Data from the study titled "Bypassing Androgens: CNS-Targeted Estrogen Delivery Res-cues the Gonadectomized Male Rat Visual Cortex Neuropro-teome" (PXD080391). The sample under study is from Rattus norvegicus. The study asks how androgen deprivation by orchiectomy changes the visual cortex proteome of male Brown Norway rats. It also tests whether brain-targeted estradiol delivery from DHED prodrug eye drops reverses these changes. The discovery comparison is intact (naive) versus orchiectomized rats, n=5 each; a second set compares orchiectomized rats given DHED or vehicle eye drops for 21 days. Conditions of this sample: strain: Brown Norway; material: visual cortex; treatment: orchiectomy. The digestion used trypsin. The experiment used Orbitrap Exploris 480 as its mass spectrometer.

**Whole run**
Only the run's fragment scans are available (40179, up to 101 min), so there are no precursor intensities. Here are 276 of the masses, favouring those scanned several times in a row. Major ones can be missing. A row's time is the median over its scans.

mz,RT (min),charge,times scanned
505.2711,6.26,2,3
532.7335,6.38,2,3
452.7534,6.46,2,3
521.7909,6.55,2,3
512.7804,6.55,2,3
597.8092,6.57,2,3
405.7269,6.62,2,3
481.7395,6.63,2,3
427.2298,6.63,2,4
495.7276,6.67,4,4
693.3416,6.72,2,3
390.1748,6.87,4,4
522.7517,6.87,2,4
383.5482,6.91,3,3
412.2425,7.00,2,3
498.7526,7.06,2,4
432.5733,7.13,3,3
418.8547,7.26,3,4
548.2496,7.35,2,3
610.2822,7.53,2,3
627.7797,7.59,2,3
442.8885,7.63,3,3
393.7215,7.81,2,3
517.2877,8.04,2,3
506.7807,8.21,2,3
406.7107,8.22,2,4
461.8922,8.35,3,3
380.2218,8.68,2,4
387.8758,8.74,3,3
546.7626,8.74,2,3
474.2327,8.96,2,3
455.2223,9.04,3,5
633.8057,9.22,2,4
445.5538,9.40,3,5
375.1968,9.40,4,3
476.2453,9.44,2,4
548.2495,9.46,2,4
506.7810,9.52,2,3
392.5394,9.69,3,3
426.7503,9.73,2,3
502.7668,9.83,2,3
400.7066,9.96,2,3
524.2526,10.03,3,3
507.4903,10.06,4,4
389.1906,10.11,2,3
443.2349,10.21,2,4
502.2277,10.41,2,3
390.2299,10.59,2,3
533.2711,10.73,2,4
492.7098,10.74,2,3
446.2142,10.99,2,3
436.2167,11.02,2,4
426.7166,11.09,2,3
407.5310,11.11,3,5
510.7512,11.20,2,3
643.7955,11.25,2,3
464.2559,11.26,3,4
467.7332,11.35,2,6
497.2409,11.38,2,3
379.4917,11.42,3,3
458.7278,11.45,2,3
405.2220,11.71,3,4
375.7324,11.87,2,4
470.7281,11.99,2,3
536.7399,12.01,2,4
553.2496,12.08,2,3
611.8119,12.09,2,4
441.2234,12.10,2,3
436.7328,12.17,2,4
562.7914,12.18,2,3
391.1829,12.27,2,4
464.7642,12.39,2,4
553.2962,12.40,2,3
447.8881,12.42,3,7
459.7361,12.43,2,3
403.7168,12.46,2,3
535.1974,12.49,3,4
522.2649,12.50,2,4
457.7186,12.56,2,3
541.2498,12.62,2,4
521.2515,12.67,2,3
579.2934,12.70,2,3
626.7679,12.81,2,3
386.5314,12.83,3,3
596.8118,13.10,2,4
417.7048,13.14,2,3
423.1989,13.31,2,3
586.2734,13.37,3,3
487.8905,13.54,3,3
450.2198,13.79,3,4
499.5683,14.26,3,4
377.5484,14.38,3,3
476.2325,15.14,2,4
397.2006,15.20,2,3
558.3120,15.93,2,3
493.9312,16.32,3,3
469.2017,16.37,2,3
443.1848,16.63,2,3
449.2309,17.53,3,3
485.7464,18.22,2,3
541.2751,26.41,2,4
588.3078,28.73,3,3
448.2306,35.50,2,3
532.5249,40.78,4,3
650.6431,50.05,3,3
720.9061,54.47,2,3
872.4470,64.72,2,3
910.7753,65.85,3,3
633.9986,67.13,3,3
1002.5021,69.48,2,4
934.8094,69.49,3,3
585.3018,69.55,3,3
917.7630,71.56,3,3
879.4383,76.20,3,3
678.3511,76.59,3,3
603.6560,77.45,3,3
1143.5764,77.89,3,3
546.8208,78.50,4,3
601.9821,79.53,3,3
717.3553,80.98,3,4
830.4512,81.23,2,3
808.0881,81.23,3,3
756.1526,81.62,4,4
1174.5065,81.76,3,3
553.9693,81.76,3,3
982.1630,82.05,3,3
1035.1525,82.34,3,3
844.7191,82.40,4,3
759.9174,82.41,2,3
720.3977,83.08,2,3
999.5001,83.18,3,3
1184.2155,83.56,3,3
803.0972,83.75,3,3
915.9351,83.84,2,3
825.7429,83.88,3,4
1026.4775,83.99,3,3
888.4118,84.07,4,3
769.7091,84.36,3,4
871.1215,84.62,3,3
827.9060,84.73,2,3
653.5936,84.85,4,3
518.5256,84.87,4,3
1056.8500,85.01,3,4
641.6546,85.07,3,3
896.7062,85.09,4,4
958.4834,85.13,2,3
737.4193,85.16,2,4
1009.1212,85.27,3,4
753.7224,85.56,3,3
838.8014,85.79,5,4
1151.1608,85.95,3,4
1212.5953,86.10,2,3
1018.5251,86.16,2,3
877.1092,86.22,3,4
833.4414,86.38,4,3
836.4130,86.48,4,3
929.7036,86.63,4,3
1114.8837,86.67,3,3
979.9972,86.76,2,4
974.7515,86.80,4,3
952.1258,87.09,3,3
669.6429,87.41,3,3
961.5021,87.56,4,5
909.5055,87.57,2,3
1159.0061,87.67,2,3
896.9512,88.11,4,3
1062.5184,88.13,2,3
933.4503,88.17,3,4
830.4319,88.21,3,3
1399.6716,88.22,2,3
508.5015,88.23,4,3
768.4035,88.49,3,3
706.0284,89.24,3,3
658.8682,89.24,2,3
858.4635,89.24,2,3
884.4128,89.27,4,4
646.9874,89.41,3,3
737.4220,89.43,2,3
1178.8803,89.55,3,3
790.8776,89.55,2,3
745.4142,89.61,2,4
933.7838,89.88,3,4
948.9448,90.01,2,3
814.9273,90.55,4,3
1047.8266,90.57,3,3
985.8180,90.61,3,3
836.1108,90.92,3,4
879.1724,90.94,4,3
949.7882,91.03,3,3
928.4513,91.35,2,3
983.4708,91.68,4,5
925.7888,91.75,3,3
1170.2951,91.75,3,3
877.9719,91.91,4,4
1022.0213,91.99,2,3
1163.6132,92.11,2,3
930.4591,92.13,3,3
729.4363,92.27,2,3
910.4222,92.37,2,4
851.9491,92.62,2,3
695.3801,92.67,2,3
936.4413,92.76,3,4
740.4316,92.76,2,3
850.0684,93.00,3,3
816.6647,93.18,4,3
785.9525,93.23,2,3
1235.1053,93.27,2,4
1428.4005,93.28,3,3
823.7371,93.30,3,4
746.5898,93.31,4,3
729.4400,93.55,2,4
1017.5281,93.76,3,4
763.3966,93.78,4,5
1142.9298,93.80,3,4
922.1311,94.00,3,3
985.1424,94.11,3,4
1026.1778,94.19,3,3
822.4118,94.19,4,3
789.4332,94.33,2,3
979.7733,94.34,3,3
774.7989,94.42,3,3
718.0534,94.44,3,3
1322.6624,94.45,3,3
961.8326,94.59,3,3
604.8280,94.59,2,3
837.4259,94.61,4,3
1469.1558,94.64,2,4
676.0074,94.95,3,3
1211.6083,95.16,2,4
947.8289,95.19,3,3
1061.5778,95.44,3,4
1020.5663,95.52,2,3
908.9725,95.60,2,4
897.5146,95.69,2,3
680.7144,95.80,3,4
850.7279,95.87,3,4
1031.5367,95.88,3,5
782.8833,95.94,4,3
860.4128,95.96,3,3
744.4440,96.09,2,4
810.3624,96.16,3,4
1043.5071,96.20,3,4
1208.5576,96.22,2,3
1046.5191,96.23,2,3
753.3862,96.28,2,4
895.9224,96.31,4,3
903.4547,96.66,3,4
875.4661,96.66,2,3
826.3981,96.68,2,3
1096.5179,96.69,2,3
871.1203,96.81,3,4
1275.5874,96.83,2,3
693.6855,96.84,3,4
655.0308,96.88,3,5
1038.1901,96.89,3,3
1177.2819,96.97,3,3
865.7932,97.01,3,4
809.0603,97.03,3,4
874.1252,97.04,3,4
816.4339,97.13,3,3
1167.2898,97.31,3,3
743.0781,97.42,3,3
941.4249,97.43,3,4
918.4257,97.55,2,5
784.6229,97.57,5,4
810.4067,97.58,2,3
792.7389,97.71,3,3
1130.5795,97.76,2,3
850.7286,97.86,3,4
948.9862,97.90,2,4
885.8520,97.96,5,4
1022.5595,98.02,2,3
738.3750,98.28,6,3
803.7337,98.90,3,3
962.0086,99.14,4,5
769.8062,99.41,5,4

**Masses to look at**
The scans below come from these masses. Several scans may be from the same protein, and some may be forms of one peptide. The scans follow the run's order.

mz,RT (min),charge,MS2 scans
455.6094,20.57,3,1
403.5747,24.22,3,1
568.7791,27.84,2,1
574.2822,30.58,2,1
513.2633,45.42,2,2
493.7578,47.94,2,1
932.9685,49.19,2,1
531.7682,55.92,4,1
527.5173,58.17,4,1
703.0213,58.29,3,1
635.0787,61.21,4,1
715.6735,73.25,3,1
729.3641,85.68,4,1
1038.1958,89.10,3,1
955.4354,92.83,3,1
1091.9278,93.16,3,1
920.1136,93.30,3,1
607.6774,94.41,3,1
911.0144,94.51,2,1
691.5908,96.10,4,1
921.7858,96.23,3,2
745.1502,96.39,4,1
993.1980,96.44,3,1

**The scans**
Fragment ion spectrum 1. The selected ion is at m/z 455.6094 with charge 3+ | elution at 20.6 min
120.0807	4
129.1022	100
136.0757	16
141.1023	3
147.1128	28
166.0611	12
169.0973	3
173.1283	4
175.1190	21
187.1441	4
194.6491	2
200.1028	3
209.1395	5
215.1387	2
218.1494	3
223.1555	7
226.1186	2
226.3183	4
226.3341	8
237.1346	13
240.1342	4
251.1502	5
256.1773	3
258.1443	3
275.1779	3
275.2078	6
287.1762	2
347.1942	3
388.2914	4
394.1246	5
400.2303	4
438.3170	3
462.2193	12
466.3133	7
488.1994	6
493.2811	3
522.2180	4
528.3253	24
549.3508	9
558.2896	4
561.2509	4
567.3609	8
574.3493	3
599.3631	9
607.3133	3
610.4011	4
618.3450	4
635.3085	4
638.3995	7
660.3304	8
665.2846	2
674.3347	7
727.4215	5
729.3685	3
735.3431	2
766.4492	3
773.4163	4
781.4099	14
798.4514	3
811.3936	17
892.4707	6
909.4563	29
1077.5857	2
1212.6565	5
Identified fragments: 147.1128 -> y1, 528.3253 -> y4, 599.3631 -> y5, 727.4215 -> y6, 798.4514 -> y7, 256.1773 -> b2, 466.3133 -> b4, 567.3609 -> b5, 638.3995 -> b6, 129.1022 -> y1-H2O, 120.0807 -> b2-NH3²⁺, 549.3508 -> b5-H2O, 275.1779 -> b5-H2O²⁺, 438.3170 -> a4, 610.4011 -> a6
Assignment: RVPLTAQAPQRK (99%)
Source protein: Protein phosphatase 1F (Ppm1f, Q9WVR7)

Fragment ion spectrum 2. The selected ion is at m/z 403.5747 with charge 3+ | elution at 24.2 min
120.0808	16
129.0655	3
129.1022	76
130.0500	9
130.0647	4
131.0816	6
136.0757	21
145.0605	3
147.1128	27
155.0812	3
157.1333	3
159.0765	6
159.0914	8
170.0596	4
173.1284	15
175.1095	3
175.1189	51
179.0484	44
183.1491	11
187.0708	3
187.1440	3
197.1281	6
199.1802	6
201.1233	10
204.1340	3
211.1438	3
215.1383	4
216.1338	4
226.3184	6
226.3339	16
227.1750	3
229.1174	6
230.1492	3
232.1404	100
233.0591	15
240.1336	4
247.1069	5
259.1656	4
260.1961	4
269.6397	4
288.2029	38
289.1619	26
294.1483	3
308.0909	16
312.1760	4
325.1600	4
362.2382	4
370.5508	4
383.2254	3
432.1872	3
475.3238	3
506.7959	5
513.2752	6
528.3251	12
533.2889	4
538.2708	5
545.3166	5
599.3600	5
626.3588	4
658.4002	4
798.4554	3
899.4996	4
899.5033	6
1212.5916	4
Against scan 1, this peptide measures about 156.10 Da lighter. Recurring here: scan 1's y1, y4, y5 and y7.
Identified fragments: 147.1128 -> y1, 528.3251 -> y4, 599.3600 -> y5, 798.4554 -> y7, 899.5033 -> y8, 506.7959 -> y9²⁺, 370.5508 -> y10³⁺, 197.1281 -> b2, 129.1022 -> y1-H2O
Assignment: VPLTAQAPQRK (90%)
Source protein: Protein phosphatase 1F (Ppm1f, Q9WVR7)

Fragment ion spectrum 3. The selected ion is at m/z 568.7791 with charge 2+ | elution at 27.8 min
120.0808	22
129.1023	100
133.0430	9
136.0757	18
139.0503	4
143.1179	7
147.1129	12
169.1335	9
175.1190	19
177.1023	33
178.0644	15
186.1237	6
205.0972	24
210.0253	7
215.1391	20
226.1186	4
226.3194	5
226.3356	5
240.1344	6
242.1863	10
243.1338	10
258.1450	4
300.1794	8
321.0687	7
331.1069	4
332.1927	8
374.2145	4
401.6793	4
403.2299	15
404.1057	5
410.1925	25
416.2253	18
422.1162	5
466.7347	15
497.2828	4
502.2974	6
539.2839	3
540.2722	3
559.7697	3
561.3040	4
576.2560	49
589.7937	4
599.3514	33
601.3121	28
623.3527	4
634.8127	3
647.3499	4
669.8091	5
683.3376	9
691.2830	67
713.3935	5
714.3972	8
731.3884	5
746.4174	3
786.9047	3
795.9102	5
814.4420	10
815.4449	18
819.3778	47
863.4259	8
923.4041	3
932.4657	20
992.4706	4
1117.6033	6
Identified fragments: 175.1190 -> y1, 416.2253 -> y4, 576.2560 -> y5, 691.2830 -> y6, 819.3778 -> y7, 410.1925 -> y7²⁺, 932.4657 -> y8, 466.7347 -> y8²⁺, 540.2722 -> y9²⁺, 205.0972 -> b2, 561.3040 -> b5, 401.6793 -> y7-NH3²⁺, 177.1023 -> a2, 559.7697 -> precursor-H2O²⁺, 242.1863 -> LK internal, 120.0808 -> F immonium, 133.0430 -> C(cam) immonium
Assignment: GFLKDC(cam)PSGR (99%)
Source protein: Visinin-like protein 1 (Vsnl1, P62762)
Further peaks fit a co-eluting peptide: IESEKGKDAFPVAGQK [z=3] - 147.1129 -> y1, 243.1338 -> b2, 332.1927 -> y3, 403.2299 -> y4, 502.2974 -> y5, 599.3514 -> y6, 746.4174 -> y7, 1117.6033 -> y11

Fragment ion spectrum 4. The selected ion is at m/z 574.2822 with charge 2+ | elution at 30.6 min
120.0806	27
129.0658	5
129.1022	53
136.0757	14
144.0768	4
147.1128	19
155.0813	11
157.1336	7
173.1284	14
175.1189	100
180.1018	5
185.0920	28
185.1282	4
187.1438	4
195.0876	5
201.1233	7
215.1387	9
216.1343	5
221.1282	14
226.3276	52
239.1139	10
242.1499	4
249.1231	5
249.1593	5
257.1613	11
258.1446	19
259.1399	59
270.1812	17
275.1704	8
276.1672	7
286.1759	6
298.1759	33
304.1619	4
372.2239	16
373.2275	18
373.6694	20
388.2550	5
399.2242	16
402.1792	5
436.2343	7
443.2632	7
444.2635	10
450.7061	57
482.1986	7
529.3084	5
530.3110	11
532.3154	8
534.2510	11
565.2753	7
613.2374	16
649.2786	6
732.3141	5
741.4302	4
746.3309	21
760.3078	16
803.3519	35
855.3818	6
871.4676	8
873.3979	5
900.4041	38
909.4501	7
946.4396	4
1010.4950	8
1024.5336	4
Identified fragments: 147.1128 -> y1, 275.1704 -> y2, 388.2550 -> y3, 909.4501 -> y7, 1010.4950 -> y8, 239.1139 -> b2, 482.1986 -> b4, 613.2374 -> b5, 760.3078 -> b6, 873.3979 -> b7, 129.1022 -> y1-H2O, 257.1613 -> y2-H2O, 258.1446 -> y2-NH3, 855.3818 -> b7-H2O, 732.3141 -> a6, 565.2753 -> precursor-H2O²⁺, 120.0806 -> F immonium
Assignment: HTDQMFLQK (99%)
Source protein: Protein phosphatase 1F (Ppm1f, Q9WVR7)
Further peaks fit a co-eluting peptide: FTPGPDTEER [z=2] - 175.1189 -> y1, 249.1231 -> b2, 304.1619 -> y2, 534.2510 -> y4, 649.2786 -> y5, 746.3309 -> y6, 803.3519 -> y7, 900.4041 -> y8

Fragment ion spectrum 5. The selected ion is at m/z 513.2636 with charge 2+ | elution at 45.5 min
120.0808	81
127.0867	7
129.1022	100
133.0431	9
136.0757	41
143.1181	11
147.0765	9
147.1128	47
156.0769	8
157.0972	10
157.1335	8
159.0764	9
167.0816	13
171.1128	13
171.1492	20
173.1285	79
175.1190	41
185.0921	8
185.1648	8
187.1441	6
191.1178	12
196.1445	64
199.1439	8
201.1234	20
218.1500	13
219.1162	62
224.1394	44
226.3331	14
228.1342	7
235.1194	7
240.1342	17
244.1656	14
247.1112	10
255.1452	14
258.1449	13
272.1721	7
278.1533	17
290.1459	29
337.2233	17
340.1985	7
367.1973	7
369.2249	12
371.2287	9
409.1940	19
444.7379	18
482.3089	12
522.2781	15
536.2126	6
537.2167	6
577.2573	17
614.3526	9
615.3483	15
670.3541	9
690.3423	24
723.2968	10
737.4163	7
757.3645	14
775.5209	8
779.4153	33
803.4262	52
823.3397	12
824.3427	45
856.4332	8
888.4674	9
Identified fragments: 147.1128 -> y1, 278.1533 -> y2, 409.1940 -> y3, 522.2781 -> y4, 779.4153 -> y7, 247.1112 -> b2, 129.1022 -> y1-H2O, 240.1342 -> b3-CH4SO, 219.1162 -> a2
Assignment: M(ox)VGTVIMMK (99%)
Source protein: Visinin-like protein 1 (Vsnl1, P62762)

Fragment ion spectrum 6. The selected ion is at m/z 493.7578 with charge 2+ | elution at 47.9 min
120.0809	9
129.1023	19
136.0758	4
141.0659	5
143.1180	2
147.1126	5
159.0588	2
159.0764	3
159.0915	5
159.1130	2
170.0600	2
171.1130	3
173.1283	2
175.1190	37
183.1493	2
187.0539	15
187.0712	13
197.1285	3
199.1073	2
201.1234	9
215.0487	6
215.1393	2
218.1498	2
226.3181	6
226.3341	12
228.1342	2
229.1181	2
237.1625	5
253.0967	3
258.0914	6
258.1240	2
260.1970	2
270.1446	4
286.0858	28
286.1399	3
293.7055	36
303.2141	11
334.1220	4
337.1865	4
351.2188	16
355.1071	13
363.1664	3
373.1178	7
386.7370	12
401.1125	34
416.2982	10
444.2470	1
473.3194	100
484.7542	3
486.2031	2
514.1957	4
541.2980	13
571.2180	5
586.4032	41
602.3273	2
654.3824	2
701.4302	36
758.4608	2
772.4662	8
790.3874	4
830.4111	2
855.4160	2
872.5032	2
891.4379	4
Identified fragments: 175.1190 -> y1, 790.3874 -> y6, 197.1285 -> b2, 484.7542 -> precursor-H2O²⁺
Assignment: PVDC(cam)INIR (40%)
Source protein: Pleckstrin homology domain containing B2 (Plekhb2, A0A8I6AN59), if the peptide is right

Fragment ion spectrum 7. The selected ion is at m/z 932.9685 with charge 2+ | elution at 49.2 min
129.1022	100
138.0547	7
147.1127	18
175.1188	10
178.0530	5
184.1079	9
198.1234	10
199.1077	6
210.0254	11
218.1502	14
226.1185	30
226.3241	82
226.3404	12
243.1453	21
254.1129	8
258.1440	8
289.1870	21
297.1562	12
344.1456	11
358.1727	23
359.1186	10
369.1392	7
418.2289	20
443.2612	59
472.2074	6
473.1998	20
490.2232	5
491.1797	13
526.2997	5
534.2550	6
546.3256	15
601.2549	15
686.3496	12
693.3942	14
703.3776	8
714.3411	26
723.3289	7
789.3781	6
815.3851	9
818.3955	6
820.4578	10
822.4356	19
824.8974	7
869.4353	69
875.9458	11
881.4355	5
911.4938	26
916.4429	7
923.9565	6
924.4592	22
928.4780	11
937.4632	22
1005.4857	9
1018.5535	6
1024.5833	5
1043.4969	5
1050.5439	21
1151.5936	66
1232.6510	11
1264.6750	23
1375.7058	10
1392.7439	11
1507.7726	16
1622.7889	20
Identified fragments: 147.1127 -> y1, 218.1502 -> y2, 289.1870 -> y3, 418.2289 -> y4, 546.3256 -> y5, 693.3942 -> y6, 822.4356 -> y7, 937.4632 -> y8, 1050.5439 -> y9, 1151.5936 -> y10, 1264.6750 -> y11, 1392.7439 -> y12, 1507.7726 -> y13, 1622.7889 -> y14, 875.9458 -> y15²⁺, 243.1453 -> b2, 358.1727 -> b3, 473.1998 -> b4, 601.2549 -> b5, 714.3411 -> b6, 815.3851 -> b7, 928.4780 -> b8, 1043.4969 -> b9, 129.1022 -> y1-H2O, 1375.7058 -> y12-NH3, 226.1185 -> b2-NH3, 686.3496 -> a6, 923.9565 -> precursor-H2O²⁺, 924.4592 -> precursor-NH3²⁺, 258.1440 -> KE internal, 359.1186 -> DDQ internal, 472.2074 -> DDQI internal, 534.2550 -> EFKE internal
Assignment: NKDDQITLDEFKEAAK (99%)
Source protein: Visinin-like protein 1 (Vsnl1, P62762)

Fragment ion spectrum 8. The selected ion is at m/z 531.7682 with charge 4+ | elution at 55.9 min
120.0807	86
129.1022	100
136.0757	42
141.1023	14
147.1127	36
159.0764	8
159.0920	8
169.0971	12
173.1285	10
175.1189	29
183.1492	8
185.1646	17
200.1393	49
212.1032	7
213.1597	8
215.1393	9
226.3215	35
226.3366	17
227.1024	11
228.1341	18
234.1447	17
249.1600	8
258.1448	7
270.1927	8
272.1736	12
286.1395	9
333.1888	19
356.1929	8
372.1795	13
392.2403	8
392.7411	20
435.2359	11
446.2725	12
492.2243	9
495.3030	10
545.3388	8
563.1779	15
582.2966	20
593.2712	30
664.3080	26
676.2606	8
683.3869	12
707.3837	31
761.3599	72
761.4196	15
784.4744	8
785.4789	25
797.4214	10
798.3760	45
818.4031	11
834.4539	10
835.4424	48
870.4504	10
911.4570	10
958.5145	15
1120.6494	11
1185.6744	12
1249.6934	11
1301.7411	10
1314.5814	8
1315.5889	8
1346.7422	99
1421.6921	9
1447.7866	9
Identified fragments: 147.1127 -> y1, 234.1447 -> y2, 1120.6494 -> y9, 1249.6934 -> y10, 1346.7422 -> y11, 1447.7866 -> y12, 563.1779 -> b5, 676.2606 -> b6, 129.1022 -> y1-H2O, 286.1395 -> DGL internal, 120.0807 -> F immonium
Assignment: M(ox)NEDGLTPEQRVDKIFSK picked at isotope +1 (90%)
Source protein: Visinin-like protein 1 (Vsnl1, P62762)

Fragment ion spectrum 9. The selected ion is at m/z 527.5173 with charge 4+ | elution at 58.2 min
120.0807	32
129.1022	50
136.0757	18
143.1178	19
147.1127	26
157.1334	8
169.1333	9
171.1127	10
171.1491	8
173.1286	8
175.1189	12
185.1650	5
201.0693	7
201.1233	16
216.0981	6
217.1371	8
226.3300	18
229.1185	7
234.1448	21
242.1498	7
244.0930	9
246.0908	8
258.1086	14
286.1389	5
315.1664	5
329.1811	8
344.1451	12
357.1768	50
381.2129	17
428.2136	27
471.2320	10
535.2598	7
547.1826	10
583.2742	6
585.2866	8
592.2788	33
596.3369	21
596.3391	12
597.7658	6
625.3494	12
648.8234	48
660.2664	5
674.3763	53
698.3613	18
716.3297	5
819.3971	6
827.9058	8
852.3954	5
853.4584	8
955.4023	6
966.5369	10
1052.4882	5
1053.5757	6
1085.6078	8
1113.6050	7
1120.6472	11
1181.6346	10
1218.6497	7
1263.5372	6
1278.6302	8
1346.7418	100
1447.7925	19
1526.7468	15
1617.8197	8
Identified fragments: 147.1127 -> y1, 234.1448 -> y2, 381.2129 -> y3, 1120.6472 -> y9, 625.3494 -> y10²⁺, 1346.7418 -> y11, 1447.7925 -> y12, 246.0908 -> b2, 547.1826 -> b5, 660.2664 -> b6, 129.1022 -> y1-H2O, 286.1389 -> DGL internal, 120.0807 -> F immonium
Assignment: MNEDGLTPEQRVDKIFSK (99%)
Source protein: Visinin-like protein 1 (Vsnl1, P62762)
Further peaks fit a co-eluting peptide: IDDLQMVLNQTEDHRQR [z=4] - 175.1189 -> y1, 229.1185 -> b2, 344.1451 -> b3, 585.2866 -> b5, 596.3369 -> y4, 716.3297 -> b6, 1526.7468 -> y12

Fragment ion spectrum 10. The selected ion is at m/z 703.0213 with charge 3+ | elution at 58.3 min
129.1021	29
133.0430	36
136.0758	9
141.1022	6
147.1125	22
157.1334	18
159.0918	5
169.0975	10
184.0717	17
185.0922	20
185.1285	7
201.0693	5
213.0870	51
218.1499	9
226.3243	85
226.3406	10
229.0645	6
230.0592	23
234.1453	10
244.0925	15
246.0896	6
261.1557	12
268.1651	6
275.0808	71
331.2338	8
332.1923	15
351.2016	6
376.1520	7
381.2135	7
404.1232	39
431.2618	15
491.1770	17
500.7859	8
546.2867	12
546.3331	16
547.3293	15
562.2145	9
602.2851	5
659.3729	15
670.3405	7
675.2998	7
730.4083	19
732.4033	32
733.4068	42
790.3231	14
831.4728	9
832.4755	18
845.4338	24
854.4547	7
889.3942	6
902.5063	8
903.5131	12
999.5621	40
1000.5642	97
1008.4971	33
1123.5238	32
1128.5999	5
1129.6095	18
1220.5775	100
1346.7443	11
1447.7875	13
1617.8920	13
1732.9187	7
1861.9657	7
Same neutral mass as scan 9, at another charge and at about the same time. Recurring here: scan 9's b2, y1, y2, y3, y11 and y12.
Identified fragments: 147.1125 -> y1, 234.1453 -> y2, 381.2135 -> y3, 1346.7443 -> y11, 1447.7875 -> y12, 1617.8920 -> y14, 1732.9187 -> y15, 1861.9657 -> y16, 246.0896 -> b2, 129.1021 -> y1-H2O, 229.0645 -> b2-NH3
Assignment: MNEDGLTPEQRVDKIFSK (90%)
Source protein: Visinin-like protein 1 (Vsnl1, P62762)
Further peaks fit a co-eluting peptide: LAPDYDALDVANK [z=2] - 185.1285 -> b2, 261.1557 -> y2, 332.1923 -> y3, 431.2618 -> y4, 546.2867 -> y5, 659.3729 -> y6, 675.2998 -> b6, 730.4083 -> y7, 845.4338 -> y8, 1008.4971 -> y9, 1123.5238 -> y10, 1220.5775 -> y11

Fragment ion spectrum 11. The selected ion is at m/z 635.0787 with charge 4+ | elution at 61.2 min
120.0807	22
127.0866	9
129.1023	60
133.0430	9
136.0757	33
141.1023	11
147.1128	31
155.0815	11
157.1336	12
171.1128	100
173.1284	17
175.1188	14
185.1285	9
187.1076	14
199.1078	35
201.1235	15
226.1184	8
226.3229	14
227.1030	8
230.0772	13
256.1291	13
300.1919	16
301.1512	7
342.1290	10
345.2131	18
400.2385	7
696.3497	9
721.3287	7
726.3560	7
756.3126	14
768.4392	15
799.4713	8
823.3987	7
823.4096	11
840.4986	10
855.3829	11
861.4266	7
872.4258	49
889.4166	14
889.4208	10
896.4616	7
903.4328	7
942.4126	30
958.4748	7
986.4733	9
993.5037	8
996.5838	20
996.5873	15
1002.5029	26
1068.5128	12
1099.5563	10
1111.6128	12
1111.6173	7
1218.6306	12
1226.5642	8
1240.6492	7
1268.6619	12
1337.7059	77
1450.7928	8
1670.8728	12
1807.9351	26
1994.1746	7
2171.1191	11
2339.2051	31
Identified fragments: 147.1128 -> y1, 129.1023 -> y1-H2O, 300.1919 -> y3-NH3, 120.0807 -> F immonium, 133.0430 -> C(cam) immonium
Assignment: KANEFTVTLQVKNNVDQC(cam)MAVK (35%)
Source protein: Prolactin-induced protein (Sval2, Q99N74), if the peptide is right

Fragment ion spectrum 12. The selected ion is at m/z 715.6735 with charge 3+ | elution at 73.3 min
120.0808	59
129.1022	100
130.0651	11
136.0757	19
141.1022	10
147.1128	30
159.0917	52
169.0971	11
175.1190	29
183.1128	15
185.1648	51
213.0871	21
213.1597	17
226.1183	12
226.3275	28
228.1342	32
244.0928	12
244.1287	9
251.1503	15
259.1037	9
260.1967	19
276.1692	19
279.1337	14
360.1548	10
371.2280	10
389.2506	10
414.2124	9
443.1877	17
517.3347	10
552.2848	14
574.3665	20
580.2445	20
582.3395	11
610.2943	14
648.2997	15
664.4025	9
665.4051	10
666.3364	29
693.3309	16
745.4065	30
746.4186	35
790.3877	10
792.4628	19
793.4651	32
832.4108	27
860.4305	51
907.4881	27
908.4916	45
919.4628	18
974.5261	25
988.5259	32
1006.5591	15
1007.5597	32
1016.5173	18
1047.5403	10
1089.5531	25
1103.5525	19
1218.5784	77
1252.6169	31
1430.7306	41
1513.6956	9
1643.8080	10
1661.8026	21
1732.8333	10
Identified fragments: 175.1190 -> y1, 276.1692 -> y2, 389.2506 -> y3, 574.3665 -> y5, 746.4186 -> y7, 974.5261 -> y9, 1089.5531 -> y10, 1252.6169 -> y11, 1513.6956 -> y13, 228.1342 -> b2, 414.2124 -> b3, 120.0808 -> F immonium, 136.0757 -> Y immonium, 159.0917 -> W immonium
Assignment: LNWAFNM(ox)YDLDGDGKITR (99%)
Source protein: Visinin-like protein 1 (Vsnl1, P62762)

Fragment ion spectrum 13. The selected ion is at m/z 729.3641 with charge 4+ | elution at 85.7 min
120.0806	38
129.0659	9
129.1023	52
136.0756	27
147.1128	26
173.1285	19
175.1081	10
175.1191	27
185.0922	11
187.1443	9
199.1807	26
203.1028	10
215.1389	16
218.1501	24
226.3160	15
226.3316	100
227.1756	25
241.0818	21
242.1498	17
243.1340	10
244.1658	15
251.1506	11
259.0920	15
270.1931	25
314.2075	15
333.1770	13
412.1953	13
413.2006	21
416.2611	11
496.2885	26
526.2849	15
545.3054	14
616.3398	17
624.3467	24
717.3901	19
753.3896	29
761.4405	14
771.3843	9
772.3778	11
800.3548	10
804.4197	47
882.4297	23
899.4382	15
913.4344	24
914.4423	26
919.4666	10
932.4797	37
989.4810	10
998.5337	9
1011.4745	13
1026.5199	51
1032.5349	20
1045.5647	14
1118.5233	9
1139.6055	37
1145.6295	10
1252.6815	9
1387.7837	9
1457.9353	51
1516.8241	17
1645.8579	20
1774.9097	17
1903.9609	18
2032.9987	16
Identified fragments: 147.1128 -> y1, 218.1501 -> y2, 333.1770 -> y3, 761.4405 -> y7, 1387.7837 -> y12, 1516.8241 -> y13, 1645.8579 -> y14, 1774.9097 -> y15, 1903.9609 -> y16, 2032.9987 -> y17, 270.1931 -> b2, 496.2885 -> b4, 624.3467 -> b5, 753.3896 -> b6, 882.4297 -> b7, 1011.4745 -> b8, 129.1023 -> y1-H2O, 175.1191 -> b3-H2O²⁺, 314.2075 -> VLT internal
Assignment: RLPEQEEEEEEEEERVLTTLLDAK (90%)
Source protein: Protein phosphatase 1F (Ppm1f, Q9WVR7)

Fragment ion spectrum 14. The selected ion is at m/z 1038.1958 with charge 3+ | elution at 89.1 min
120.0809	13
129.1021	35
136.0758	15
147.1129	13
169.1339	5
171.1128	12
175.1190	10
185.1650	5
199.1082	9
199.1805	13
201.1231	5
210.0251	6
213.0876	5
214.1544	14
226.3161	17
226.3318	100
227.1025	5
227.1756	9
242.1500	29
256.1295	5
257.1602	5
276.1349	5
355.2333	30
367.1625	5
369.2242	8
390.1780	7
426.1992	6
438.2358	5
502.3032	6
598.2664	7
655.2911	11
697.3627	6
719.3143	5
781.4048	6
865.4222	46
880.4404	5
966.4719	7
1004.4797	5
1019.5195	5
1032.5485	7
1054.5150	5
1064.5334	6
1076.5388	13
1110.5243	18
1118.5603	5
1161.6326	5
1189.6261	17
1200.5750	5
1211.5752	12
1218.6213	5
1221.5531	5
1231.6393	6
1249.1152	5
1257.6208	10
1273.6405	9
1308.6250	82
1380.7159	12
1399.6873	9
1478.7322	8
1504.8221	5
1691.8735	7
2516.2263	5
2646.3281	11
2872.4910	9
Identified fragments: 147.1129 -> y1, 438.2358 -> y3, 598.2664 -> y4, 655.2911 -> y5, 865.4222 -> y7, 966.4719 -> y8, 1110.5243 -> y10, 1211.5752 -> y11, 1308.6250 -> y12, 1478.7322 -> y14, 1249.1152 -> y23²⁺, 227.1756 -> b2, 355.2333 -> b3, 502.3032 -> b4, 1691.8735 -> b15, 129.1021 -> y1-H2O, 257.1602 -> y2-H2O, 199.1805 -> a2, 171.1128 -> LG internal, 199.1082 -> PT internal, 213.0876 -> PD internal, 214.1544 -> IQ-CO internal, 242.1500 -> IQ internal, 256.1295 -> PTG internal, 276.1349 -> QF internal, 367.1625 -> PGPD internal, 390.1780 -> QFN internal, 719.3143 -> PLGC(cam)YQ internal, 120.0809 -> F immonium, 136.0758 -> Y immonium
Assignment: IIQFNPGPDKYFTLGLPTGSTPLGC(cam)YQK (99%)
Source protein: Glucosamine-6-phosphate isomerase (Gnpda1, A0A8I6AB87)

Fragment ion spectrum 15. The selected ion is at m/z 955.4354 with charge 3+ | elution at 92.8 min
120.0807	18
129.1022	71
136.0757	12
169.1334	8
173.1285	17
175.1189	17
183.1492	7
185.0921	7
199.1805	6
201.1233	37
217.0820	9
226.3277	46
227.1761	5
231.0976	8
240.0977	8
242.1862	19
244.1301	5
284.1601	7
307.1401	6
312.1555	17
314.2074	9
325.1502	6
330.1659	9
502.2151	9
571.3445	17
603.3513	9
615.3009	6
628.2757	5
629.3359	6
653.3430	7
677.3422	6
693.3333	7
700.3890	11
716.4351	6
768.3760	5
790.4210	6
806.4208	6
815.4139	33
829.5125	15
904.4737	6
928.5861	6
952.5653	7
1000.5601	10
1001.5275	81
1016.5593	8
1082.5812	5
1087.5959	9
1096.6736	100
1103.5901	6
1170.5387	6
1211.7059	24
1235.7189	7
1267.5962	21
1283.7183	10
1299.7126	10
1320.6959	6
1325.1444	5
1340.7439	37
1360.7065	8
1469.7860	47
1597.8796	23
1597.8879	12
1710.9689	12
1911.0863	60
Identified fragments: 175.1189 -> y1, 653.3430 -> y5, 768.3760 -> y6, 1170.5387 -> y10, 1267.5962 -> y11, 217.0820 -> b2, 120.0807 -> F immonium
Assignment: ESAGNSPWHLFQNEPSSDLDFFSPR (90%)
Source protein: ADP-ribosylation factor-binding protein GGA3 (Gga3, A0A0G2JV04)
Further peaks fit a co-eluting peptide: SLLKEEDPAVLISEVLR [z=2] - 201.1233 -> b2, 314.2074 -> b3, 571.3445 -> b5, 700.3890 -> b6, 716.4351 -> y6, 815.4139 -> b7, 829.5125 -> y7, 928.5861 -> y8, 1096.6736 -> y10, 1211.7059 -> y11, 1340.7439 -> y12, 1469.7860 -> y13, 1597.8796 -> y14, 1710.9689 -> y15

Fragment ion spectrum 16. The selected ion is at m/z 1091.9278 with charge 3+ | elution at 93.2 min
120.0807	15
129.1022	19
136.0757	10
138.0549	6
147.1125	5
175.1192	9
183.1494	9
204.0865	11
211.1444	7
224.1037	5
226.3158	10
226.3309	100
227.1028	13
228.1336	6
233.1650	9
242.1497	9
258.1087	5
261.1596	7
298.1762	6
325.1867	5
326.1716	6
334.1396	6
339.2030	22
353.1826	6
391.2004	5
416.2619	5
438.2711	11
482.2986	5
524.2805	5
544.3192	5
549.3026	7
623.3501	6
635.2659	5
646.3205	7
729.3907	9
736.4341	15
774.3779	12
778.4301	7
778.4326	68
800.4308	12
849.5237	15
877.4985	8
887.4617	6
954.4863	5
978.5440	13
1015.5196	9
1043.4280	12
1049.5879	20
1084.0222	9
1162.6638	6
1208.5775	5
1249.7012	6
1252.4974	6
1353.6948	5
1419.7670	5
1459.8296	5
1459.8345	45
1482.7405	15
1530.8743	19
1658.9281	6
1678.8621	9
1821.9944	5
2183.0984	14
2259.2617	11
Identified fragments: 175.1192 -> y1, 416.2619 -> y4, 544.3192 -> y5, 778.4326 -> y7, 877.4985 -> y8, 978.5440 -> y9, 1049.5879 -> y10, 1162.6638 -> y11, 1249.7012 -> y12, 1459.8345 -> y14, 1530.8743 -> y15, 1658.9281 -> y16, 1821.9944 -> y17, 2259.2617 -> y21, 261.1596 -> b2, 646.3205 -> b6, 774.3779 -> b7, 887.4617 -> b8, 1015.5196 -> b9, 233.1650 -> a2, 183.1494 -> PL-CO internal, 211.1444 -> PL internal, 228.1336 -> QV internal, 242.1497 -> QL internal, 258.1087 -> ADA internal, 298.1762 -> PLS internal, 334.1396 -> FAD internal, 339.2030 -> LQP internal, 391.2004 -> QVY internal, 438.2711 -> PLQV internal, 482.2986 -> PLSLA internal, 729.3907 -> PLQVYQ internal, 120.0807 -> F immonium, 136.0757 -> Y immonium
Assignment: LFADAQQLQPLQVYQAPLSLATVPHQALGR (99%)
Source protein: Histone deacetylase (Hdac5, A0A8I6G4R8)

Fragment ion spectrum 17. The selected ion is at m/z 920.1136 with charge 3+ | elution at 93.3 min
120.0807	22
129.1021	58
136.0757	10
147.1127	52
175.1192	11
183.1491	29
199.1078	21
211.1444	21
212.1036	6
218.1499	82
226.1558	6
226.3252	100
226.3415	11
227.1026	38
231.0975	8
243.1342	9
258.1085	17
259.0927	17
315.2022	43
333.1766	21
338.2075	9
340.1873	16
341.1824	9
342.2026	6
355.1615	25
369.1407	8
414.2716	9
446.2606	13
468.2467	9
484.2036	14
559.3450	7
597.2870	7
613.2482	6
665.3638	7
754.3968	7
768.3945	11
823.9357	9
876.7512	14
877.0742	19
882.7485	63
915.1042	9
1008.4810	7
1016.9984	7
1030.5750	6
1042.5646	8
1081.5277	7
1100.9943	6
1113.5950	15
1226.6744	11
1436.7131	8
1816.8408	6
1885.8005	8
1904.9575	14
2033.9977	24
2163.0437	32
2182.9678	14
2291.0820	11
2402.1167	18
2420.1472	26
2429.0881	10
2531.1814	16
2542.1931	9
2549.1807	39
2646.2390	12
Relative to scan 13, this peptide measures about 156.11 Da lighter. Recurring here: scan 13's y1, y2 and y3. Shifted by that mass: scan 13's b4 to 340.1873 (b3 here), b5 to 468.2467 (b4 here), b6 to 597.2870 (b5 here).
Identified fragments: 147.1127 -> y1, 218.1499 -> y2, 333.1766 -> y3, 446.2606 -> y4, 559.3450 -> y5, 1016.9984 -> y17²⁺, 1081.5277 -> y18²⁺, 2291.0820 -> y19, 211.1444 -> b2, 340.1873 -> b3, 468.2467 -> b4, 597.2870 -> b5, 129.1021 -> y1-H2O, 1008.4810 -> y17-NH3²⁺, 2402.1167 -> y20-NH3, 2182.9678 -> b18-NH3, 183.1491 -> a2, 342.2026 -> LLD internal, 355.1615 -> PEQ internal, 484.2036 -> PEQE internal, 613.2482 -> PEQEE internal
Assignment: LPEQEEEEEEEEERVLTTLLDAK (90%)
Source protein: Protein phosphatase 1F (Ppm1f, Q9WVR7)

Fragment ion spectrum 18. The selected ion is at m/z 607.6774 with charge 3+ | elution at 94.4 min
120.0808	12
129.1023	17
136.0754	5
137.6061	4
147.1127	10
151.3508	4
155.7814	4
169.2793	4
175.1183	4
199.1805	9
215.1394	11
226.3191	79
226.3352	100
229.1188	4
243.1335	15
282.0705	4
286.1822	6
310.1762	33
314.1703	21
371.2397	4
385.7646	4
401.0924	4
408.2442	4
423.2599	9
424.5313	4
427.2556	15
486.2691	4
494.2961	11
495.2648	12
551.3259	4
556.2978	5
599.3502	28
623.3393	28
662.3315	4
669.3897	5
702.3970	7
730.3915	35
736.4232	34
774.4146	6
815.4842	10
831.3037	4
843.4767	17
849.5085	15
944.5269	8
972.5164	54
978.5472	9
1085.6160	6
Identified fragments: 147.1127 -> y1, 310.1762 -> y2, 423.2599 -> y3, 494.2961 -> y4, 623.3393 -> y5, 736.4232 -> y6, 849.5085 -> y7, 978.5472 -> y8, 215.1394 -> b2, 371.2397 -> b3, 599.3502 -> b5, 730.3915 -> b6, 843.4767 -> b7, 972.5164 -> b8, 129.1023 -> y1-H2O, 702.3970 -> a6, 815.4842 -> a7, 944.5269 -> a8, 229.1188 -> VE internal, 243.1335 -> LE internal, 314.1703 -> IEA internal, 427.2556 -> IIEA internal, 486.2691 -> TRVE internal, 136.0754 -> Y immonium
Assignment: ITRVEMLEIIEAIYK (99%)
Source protein: Visinin-like protein 1 (Vsnl1, P62762)

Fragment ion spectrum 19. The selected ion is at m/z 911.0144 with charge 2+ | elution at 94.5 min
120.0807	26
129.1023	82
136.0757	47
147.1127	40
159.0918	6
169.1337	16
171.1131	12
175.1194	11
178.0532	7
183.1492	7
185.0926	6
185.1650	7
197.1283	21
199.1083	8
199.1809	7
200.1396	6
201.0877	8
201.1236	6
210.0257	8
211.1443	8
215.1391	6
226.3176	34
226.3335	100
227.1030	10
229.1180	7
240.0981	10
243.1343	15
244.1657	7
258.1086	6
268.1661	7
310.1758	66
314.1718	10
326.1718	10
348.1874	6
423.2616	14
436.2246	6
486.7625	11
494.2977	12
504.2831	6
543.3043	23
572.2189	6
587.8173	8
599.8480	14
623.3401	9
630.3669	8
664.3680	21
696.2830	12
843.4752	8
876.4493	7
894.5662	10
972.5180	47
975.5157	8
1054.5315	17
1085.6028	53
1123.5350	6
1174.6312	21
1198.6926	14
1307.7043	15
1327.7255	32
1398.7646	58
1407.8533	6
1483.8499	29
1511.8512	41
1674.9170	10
Same neutral mass as scan 18, at another charge and at about the same time. The peaks in common include that scan's b2, b7, b8, y1, y2, y3, y4 and y5.
Identified fragments: 147.1127 -> y1, 310.1758 -> y2, 423.2616 -> y3, 494.2977 -> y4, 623.3401 -> y5, 215.1391 -> b2, 843.4752 -> b7, 972.5180 -> b8, 486.7625 -> b8²⁺, 1085.6028 -> b9, 543.3043 -> b9²⁺, 1198.6926 -> b10, 599.8480 -> b10²⁺, 1327.7255 -> b11, 664.3680 -> b11²⁺, 1398.7646 -> b12, 1511.8512 -> b13, 1674.9170 -> b14, 129.1023 -> y1-H2O, 197.1283 -> b2-H2O, 1483.8499 -> a13, 201.0877 -> EA internal, 201.1236 -> VE-CO internal, 229.1180 -> VE internal, 243.1343 -> LE internal, 314.1718 -> IEA internal, 136.0757 -> Y immonium
Assignment: ITRVEMLEIIEAIYK (99%)
Source protein: Visinin-like protein 1 (Vsnl1, P62762)

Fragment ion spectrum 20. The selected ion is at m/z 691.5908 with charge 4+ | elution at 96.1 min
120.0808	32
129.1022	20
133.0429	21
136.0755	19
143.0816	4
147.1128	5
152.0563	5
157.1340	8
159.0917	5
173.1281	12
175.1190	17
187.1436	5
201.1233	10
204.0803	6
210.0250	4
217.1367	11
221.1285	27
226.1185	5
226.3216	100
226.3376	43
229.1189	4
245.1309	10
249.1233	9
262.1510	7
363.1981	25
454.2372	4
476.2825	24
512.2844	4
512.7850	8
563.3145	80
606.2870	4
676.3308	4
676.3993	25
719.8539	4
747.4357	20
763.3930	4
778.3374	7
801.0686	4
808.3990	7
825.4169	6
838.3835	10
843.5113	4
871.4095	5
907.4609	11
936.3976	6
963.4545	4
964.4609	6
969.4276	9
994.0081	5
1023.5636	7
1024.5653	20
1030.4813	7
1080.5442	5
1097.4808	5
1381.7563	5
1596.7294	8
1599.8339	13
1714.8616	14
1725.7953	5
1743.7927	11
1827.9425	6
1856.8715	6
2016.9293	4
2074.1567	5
Identified fragments: 175.1190 -> y1, 262.1510 -> y2, 363.1981 -> y3, 476.2825 -> y4, 563.3145 -> y5, 676.3993 -> y6, 747.4357 -> y7, 907.4609 -> y8, 454.2372 -> y8²⁺, 1599.8339 -> y13, 1714.8616 -> y14, 1827.9425 -> y15, 249.1233 -> b2, 606.2870 -> b5, 778.3374 -> b7, 936.3976 -> b9, 1596.7294 -> b14, 1743.7927 -> b15, 1856.8715 -> b16, 2016.9293 -> b17, 1725.7953 -> b15-H2O, 221.1285 -> a2, 173.1281 -> LS-CO internal, 201.1233 -> LS internal, 229.1189 -> ID internal, 120.0808 -> F immonium, 133.0429 -> C(cam) immonium
Assignment: TFDKNGDGTIDFREFIC(cam)ALSITSR (99%)
Source protein: Visinin-like protein 1 (Vsnl1, P62762)

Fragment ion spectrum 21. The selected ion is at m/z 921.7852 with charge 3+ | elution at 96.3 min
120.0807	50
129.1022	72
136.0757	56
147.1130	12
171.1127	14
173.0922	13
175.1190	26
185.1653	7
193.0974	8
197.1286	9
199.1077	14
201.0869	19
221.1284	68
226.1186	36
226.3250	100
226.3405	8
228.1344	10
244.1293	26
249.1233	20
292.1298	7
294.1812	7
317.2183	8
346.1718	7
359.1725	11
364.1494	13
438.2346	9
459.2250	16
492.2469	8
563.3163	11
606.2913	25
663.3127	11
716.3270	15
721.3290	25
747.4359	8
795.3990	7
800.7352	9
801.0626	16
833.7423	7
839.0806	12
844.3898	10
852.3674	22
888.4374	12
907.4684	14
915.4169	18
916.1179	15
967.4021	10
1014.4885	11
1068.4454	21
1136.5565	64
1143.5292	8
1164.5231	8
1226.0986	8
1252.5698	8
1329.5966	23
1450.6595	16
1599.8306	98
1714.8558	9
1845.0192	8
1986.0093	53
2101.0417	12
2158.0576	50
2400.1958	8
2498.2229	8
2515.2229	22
The same neutral mass as scan 20, at another charge and at about the same time. The peaks in common include scan 20's b2, b5, y1, y5, y7, y8, y13 and y14.
Identified fragments: 175.1190 -> y1, 563.3163 -> y5, 747.4359 -> y7, 907.4684 -> y8, 1599.8306 -> y13, 1714.8558 -> y14, 1986.0093 -> y17, 2101.0417 -> y18, 2158.0576 -> y19, 1136.5565 -> y20²⁺, 2400.1958 -> y21, 800.7352 -> y21³⁺, 2515.2229 -> y22, 839.0806 -> y22³⁺, 249.1233 -> b2, 364.1494 -> b3, 492.2469 -> b4, 606.2913 -> b5, 663.3127 -> b6, 1164.5231 -> b11, 346.1718 -> y3-NH3, 1450.6595 -> b13-NH3, 221.1284 -> a2, 916.1179 -> precursor-NH3³⁺, 244.1293 -> DK internal, 120.0807 -> F immonium, 801.0626 -> y21³⁺ isotope
Assignment: TFDKNGDGTIDFREFIC(cam)ALSITSR (99%)
Source protein: Visinin-like protein 1 (Vsnl1, P62762)
Further peaks fit a co-eluting peptide: FTQAGSEVSALLGRIPSAVGYQPTLATDMGTMQER [z=4] - 721.3290 -> y6, 852.3674 -> y7, 967.4021 -> y8, 1068.4454 -> y9, 1252.5698 -> y11

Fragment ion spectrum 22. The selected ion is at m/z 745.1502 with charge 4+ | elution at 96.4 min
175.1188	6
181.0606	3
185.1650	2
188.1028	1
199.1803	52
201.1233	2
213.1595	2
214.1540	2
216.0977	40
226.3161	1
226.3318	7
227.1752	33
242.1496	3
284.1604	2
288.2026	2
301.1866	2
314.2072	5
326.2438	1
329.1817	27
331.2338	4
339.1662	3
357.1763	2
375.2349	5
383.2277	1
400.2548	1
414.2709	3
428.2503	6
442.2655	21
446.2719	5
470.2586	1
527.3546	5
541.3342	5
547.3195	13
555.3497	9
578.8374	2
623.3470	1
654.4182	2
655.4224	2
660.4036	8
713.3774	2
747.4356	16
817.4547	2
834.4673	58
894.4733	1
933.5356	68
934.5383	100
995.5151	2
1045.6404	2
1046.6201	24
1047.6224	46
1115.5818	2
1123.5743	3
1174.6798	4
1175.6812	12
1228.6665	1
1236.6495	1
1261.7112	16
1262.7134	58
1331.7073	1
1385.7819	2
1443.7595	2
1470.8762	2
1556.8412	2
Identified fragments: 175.1188 -> y1, 894.4733 -> y7, 995.5151 -> y8, 1123.5743 -> y9, 1236.6495 -> y10
Assignment: NAPPAVAAAVTHEAISQLLQTDLSEFKR (60%)
Source protein: Protein phosphatase 1F (Ppm1f, Q9WVR7), if the peptide is right

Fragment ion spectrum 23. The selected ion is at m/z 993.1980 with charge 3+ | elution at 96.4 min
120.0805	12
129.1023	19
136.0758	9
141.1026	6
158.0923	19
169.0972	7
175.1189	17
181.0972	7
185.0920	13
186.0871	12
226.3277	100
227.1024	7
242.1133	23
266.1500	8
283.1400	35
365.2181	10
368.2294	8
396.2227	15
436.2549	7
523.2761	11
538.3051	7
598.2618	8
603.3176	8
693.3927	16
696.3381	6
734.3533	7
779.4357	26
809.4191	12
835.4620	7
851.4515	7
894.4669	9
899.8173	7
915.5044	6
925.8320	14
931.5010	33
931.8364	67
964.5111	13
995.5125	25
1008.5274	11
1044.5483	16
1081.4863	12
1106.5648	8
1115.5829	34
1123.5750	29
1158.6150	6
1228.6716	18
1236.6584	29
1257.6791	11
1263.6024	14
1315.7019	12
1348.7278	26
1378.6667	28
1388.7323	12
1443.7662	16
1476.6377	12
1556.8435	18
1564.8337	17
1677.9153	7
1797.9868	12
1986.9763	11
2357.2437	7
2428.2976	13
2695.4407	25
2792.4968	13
Identified fragments: 175.1189 -> y1, 779.4357 -> y6, 894.4669 -> y7, 995.5125 -> y8, 1123.5750 -> y9, 1236.6584 -> y10, 1564.8337 -> y13, 1677.9153 -> y14, 2357.2437 -> y21, 2428.2976 -> y22, 2695.4407 -> y25, 2792.4968 -> y26, 931.5010 -> y26³⁺, 186.0871 -> b2, 283.1400 -> b3, 158.0923 -> a2, 266.1500 -> APP internal, 365.2181 -> PPAV internal, 436.2549 -> PPAVA internal, 120.0805 -> F immonium, 931.8364 -> y26³⁺ isotope
Assignment: NAPPAVAAAVTHEAISQLLQTDLSEFKR (90%)
Source protein: Protein phosphatase 1F (Ppm1f, Q9WVR7)

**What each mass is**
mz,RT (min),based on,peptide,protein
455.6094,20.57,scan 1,RVPLTAQAPQRK,Ppm1f
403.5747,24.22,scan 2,VPLTAQAPQRK,Ppm1f
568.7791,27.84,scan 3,GFLKDC(cam)PSGR,Vsnl1
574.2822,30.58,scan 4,HTDQMFLQK,Ppm1f
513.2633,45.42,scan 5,M(ox)VGTVIMMK,Vsnl1
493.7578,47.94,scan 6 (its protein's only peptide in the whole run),PVDC(cam)INIR (only a guess),"Plekhb2, if the peptide is right (rests on one peptide)"
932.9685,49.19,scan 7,NKDDQITLDEFKEAAK,Vsnl1
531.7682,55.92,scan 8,M(ox)NEDGLTPEQRVDKIFSK picked at isotope +1,Vsnl1
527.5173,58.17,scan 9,MNEDGLTPEQRVDKIFSK,Vsnl1
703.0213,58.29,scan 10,MNEDGLTPEQRVDKIFSK,Vsnl1
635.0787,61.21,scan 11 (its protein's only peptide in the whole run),KANEFTVTLQVKNNVDQC(cam)MAVK (only a guess),"Sval2, if the peptide is right (rests on one peptide)"
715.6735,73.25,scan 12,LNWAFNM(ox)YDLDGDGKITR,Vsnl1
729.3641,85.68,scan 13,RLPEQEEEEEEEEERVLTTLLDAK,Ppm1f
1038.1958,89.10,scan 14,IIQFNPGPDKYFTLGLPTGSTPLGC(cam)YQK,Gnpda1
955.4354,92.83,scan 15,ESAGNSPWHLFQNEPSSDLDFFSPR,Gga3
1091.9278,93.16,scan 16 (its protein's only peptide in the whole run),LFADAQQLQPLQVYQAPLSLATVPHQALGR,Hdac5 (rests on one peptide)
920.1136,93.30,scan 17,LPEQEEEEEEEEERVLTTLLDAK,Ppm1f
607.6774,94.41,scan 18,ITRVEMLEIIEAIYK,Vsnl1
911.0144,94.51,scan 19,ITRVEMLEIIEAIYK,Vsnl1
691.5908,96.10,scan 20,TFDKNGDGTIDFREFIC(cam)ALSITSR,Vsnl1
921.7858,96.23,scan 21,TFDKNGDGTIDFREFIC(cam)ALSITSR,Vsnl1
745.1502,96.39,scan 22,NAPPAVAAAVTHEAISQLLQTDLSEFKR (uncertain),"Ppm1f, if the peptide is right"
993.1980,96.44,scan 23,NAPPAVAAAVTHEAISQLLQTDLSEFKR,Ppm1f

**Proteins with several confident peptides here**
- Scans 1, 2, 4, 13, 17 and 23: 6 peptides of Protein phosphatase 1F (Ppm1f, Q9WVR7). These scans cover residues 69-119, 139-150 and 233-241 of its 450 residues. Scan 22 may belong here too.
- Scans 3, 5, 7, 8, 9, 10, 12, 18, 19, 20 and 21: 7 peptides of Visinin-like protein 1 (Vsnl1, P62762). These scans cover residues 33-42, 71-94, 101-157 and 161-176 of its 191 residues.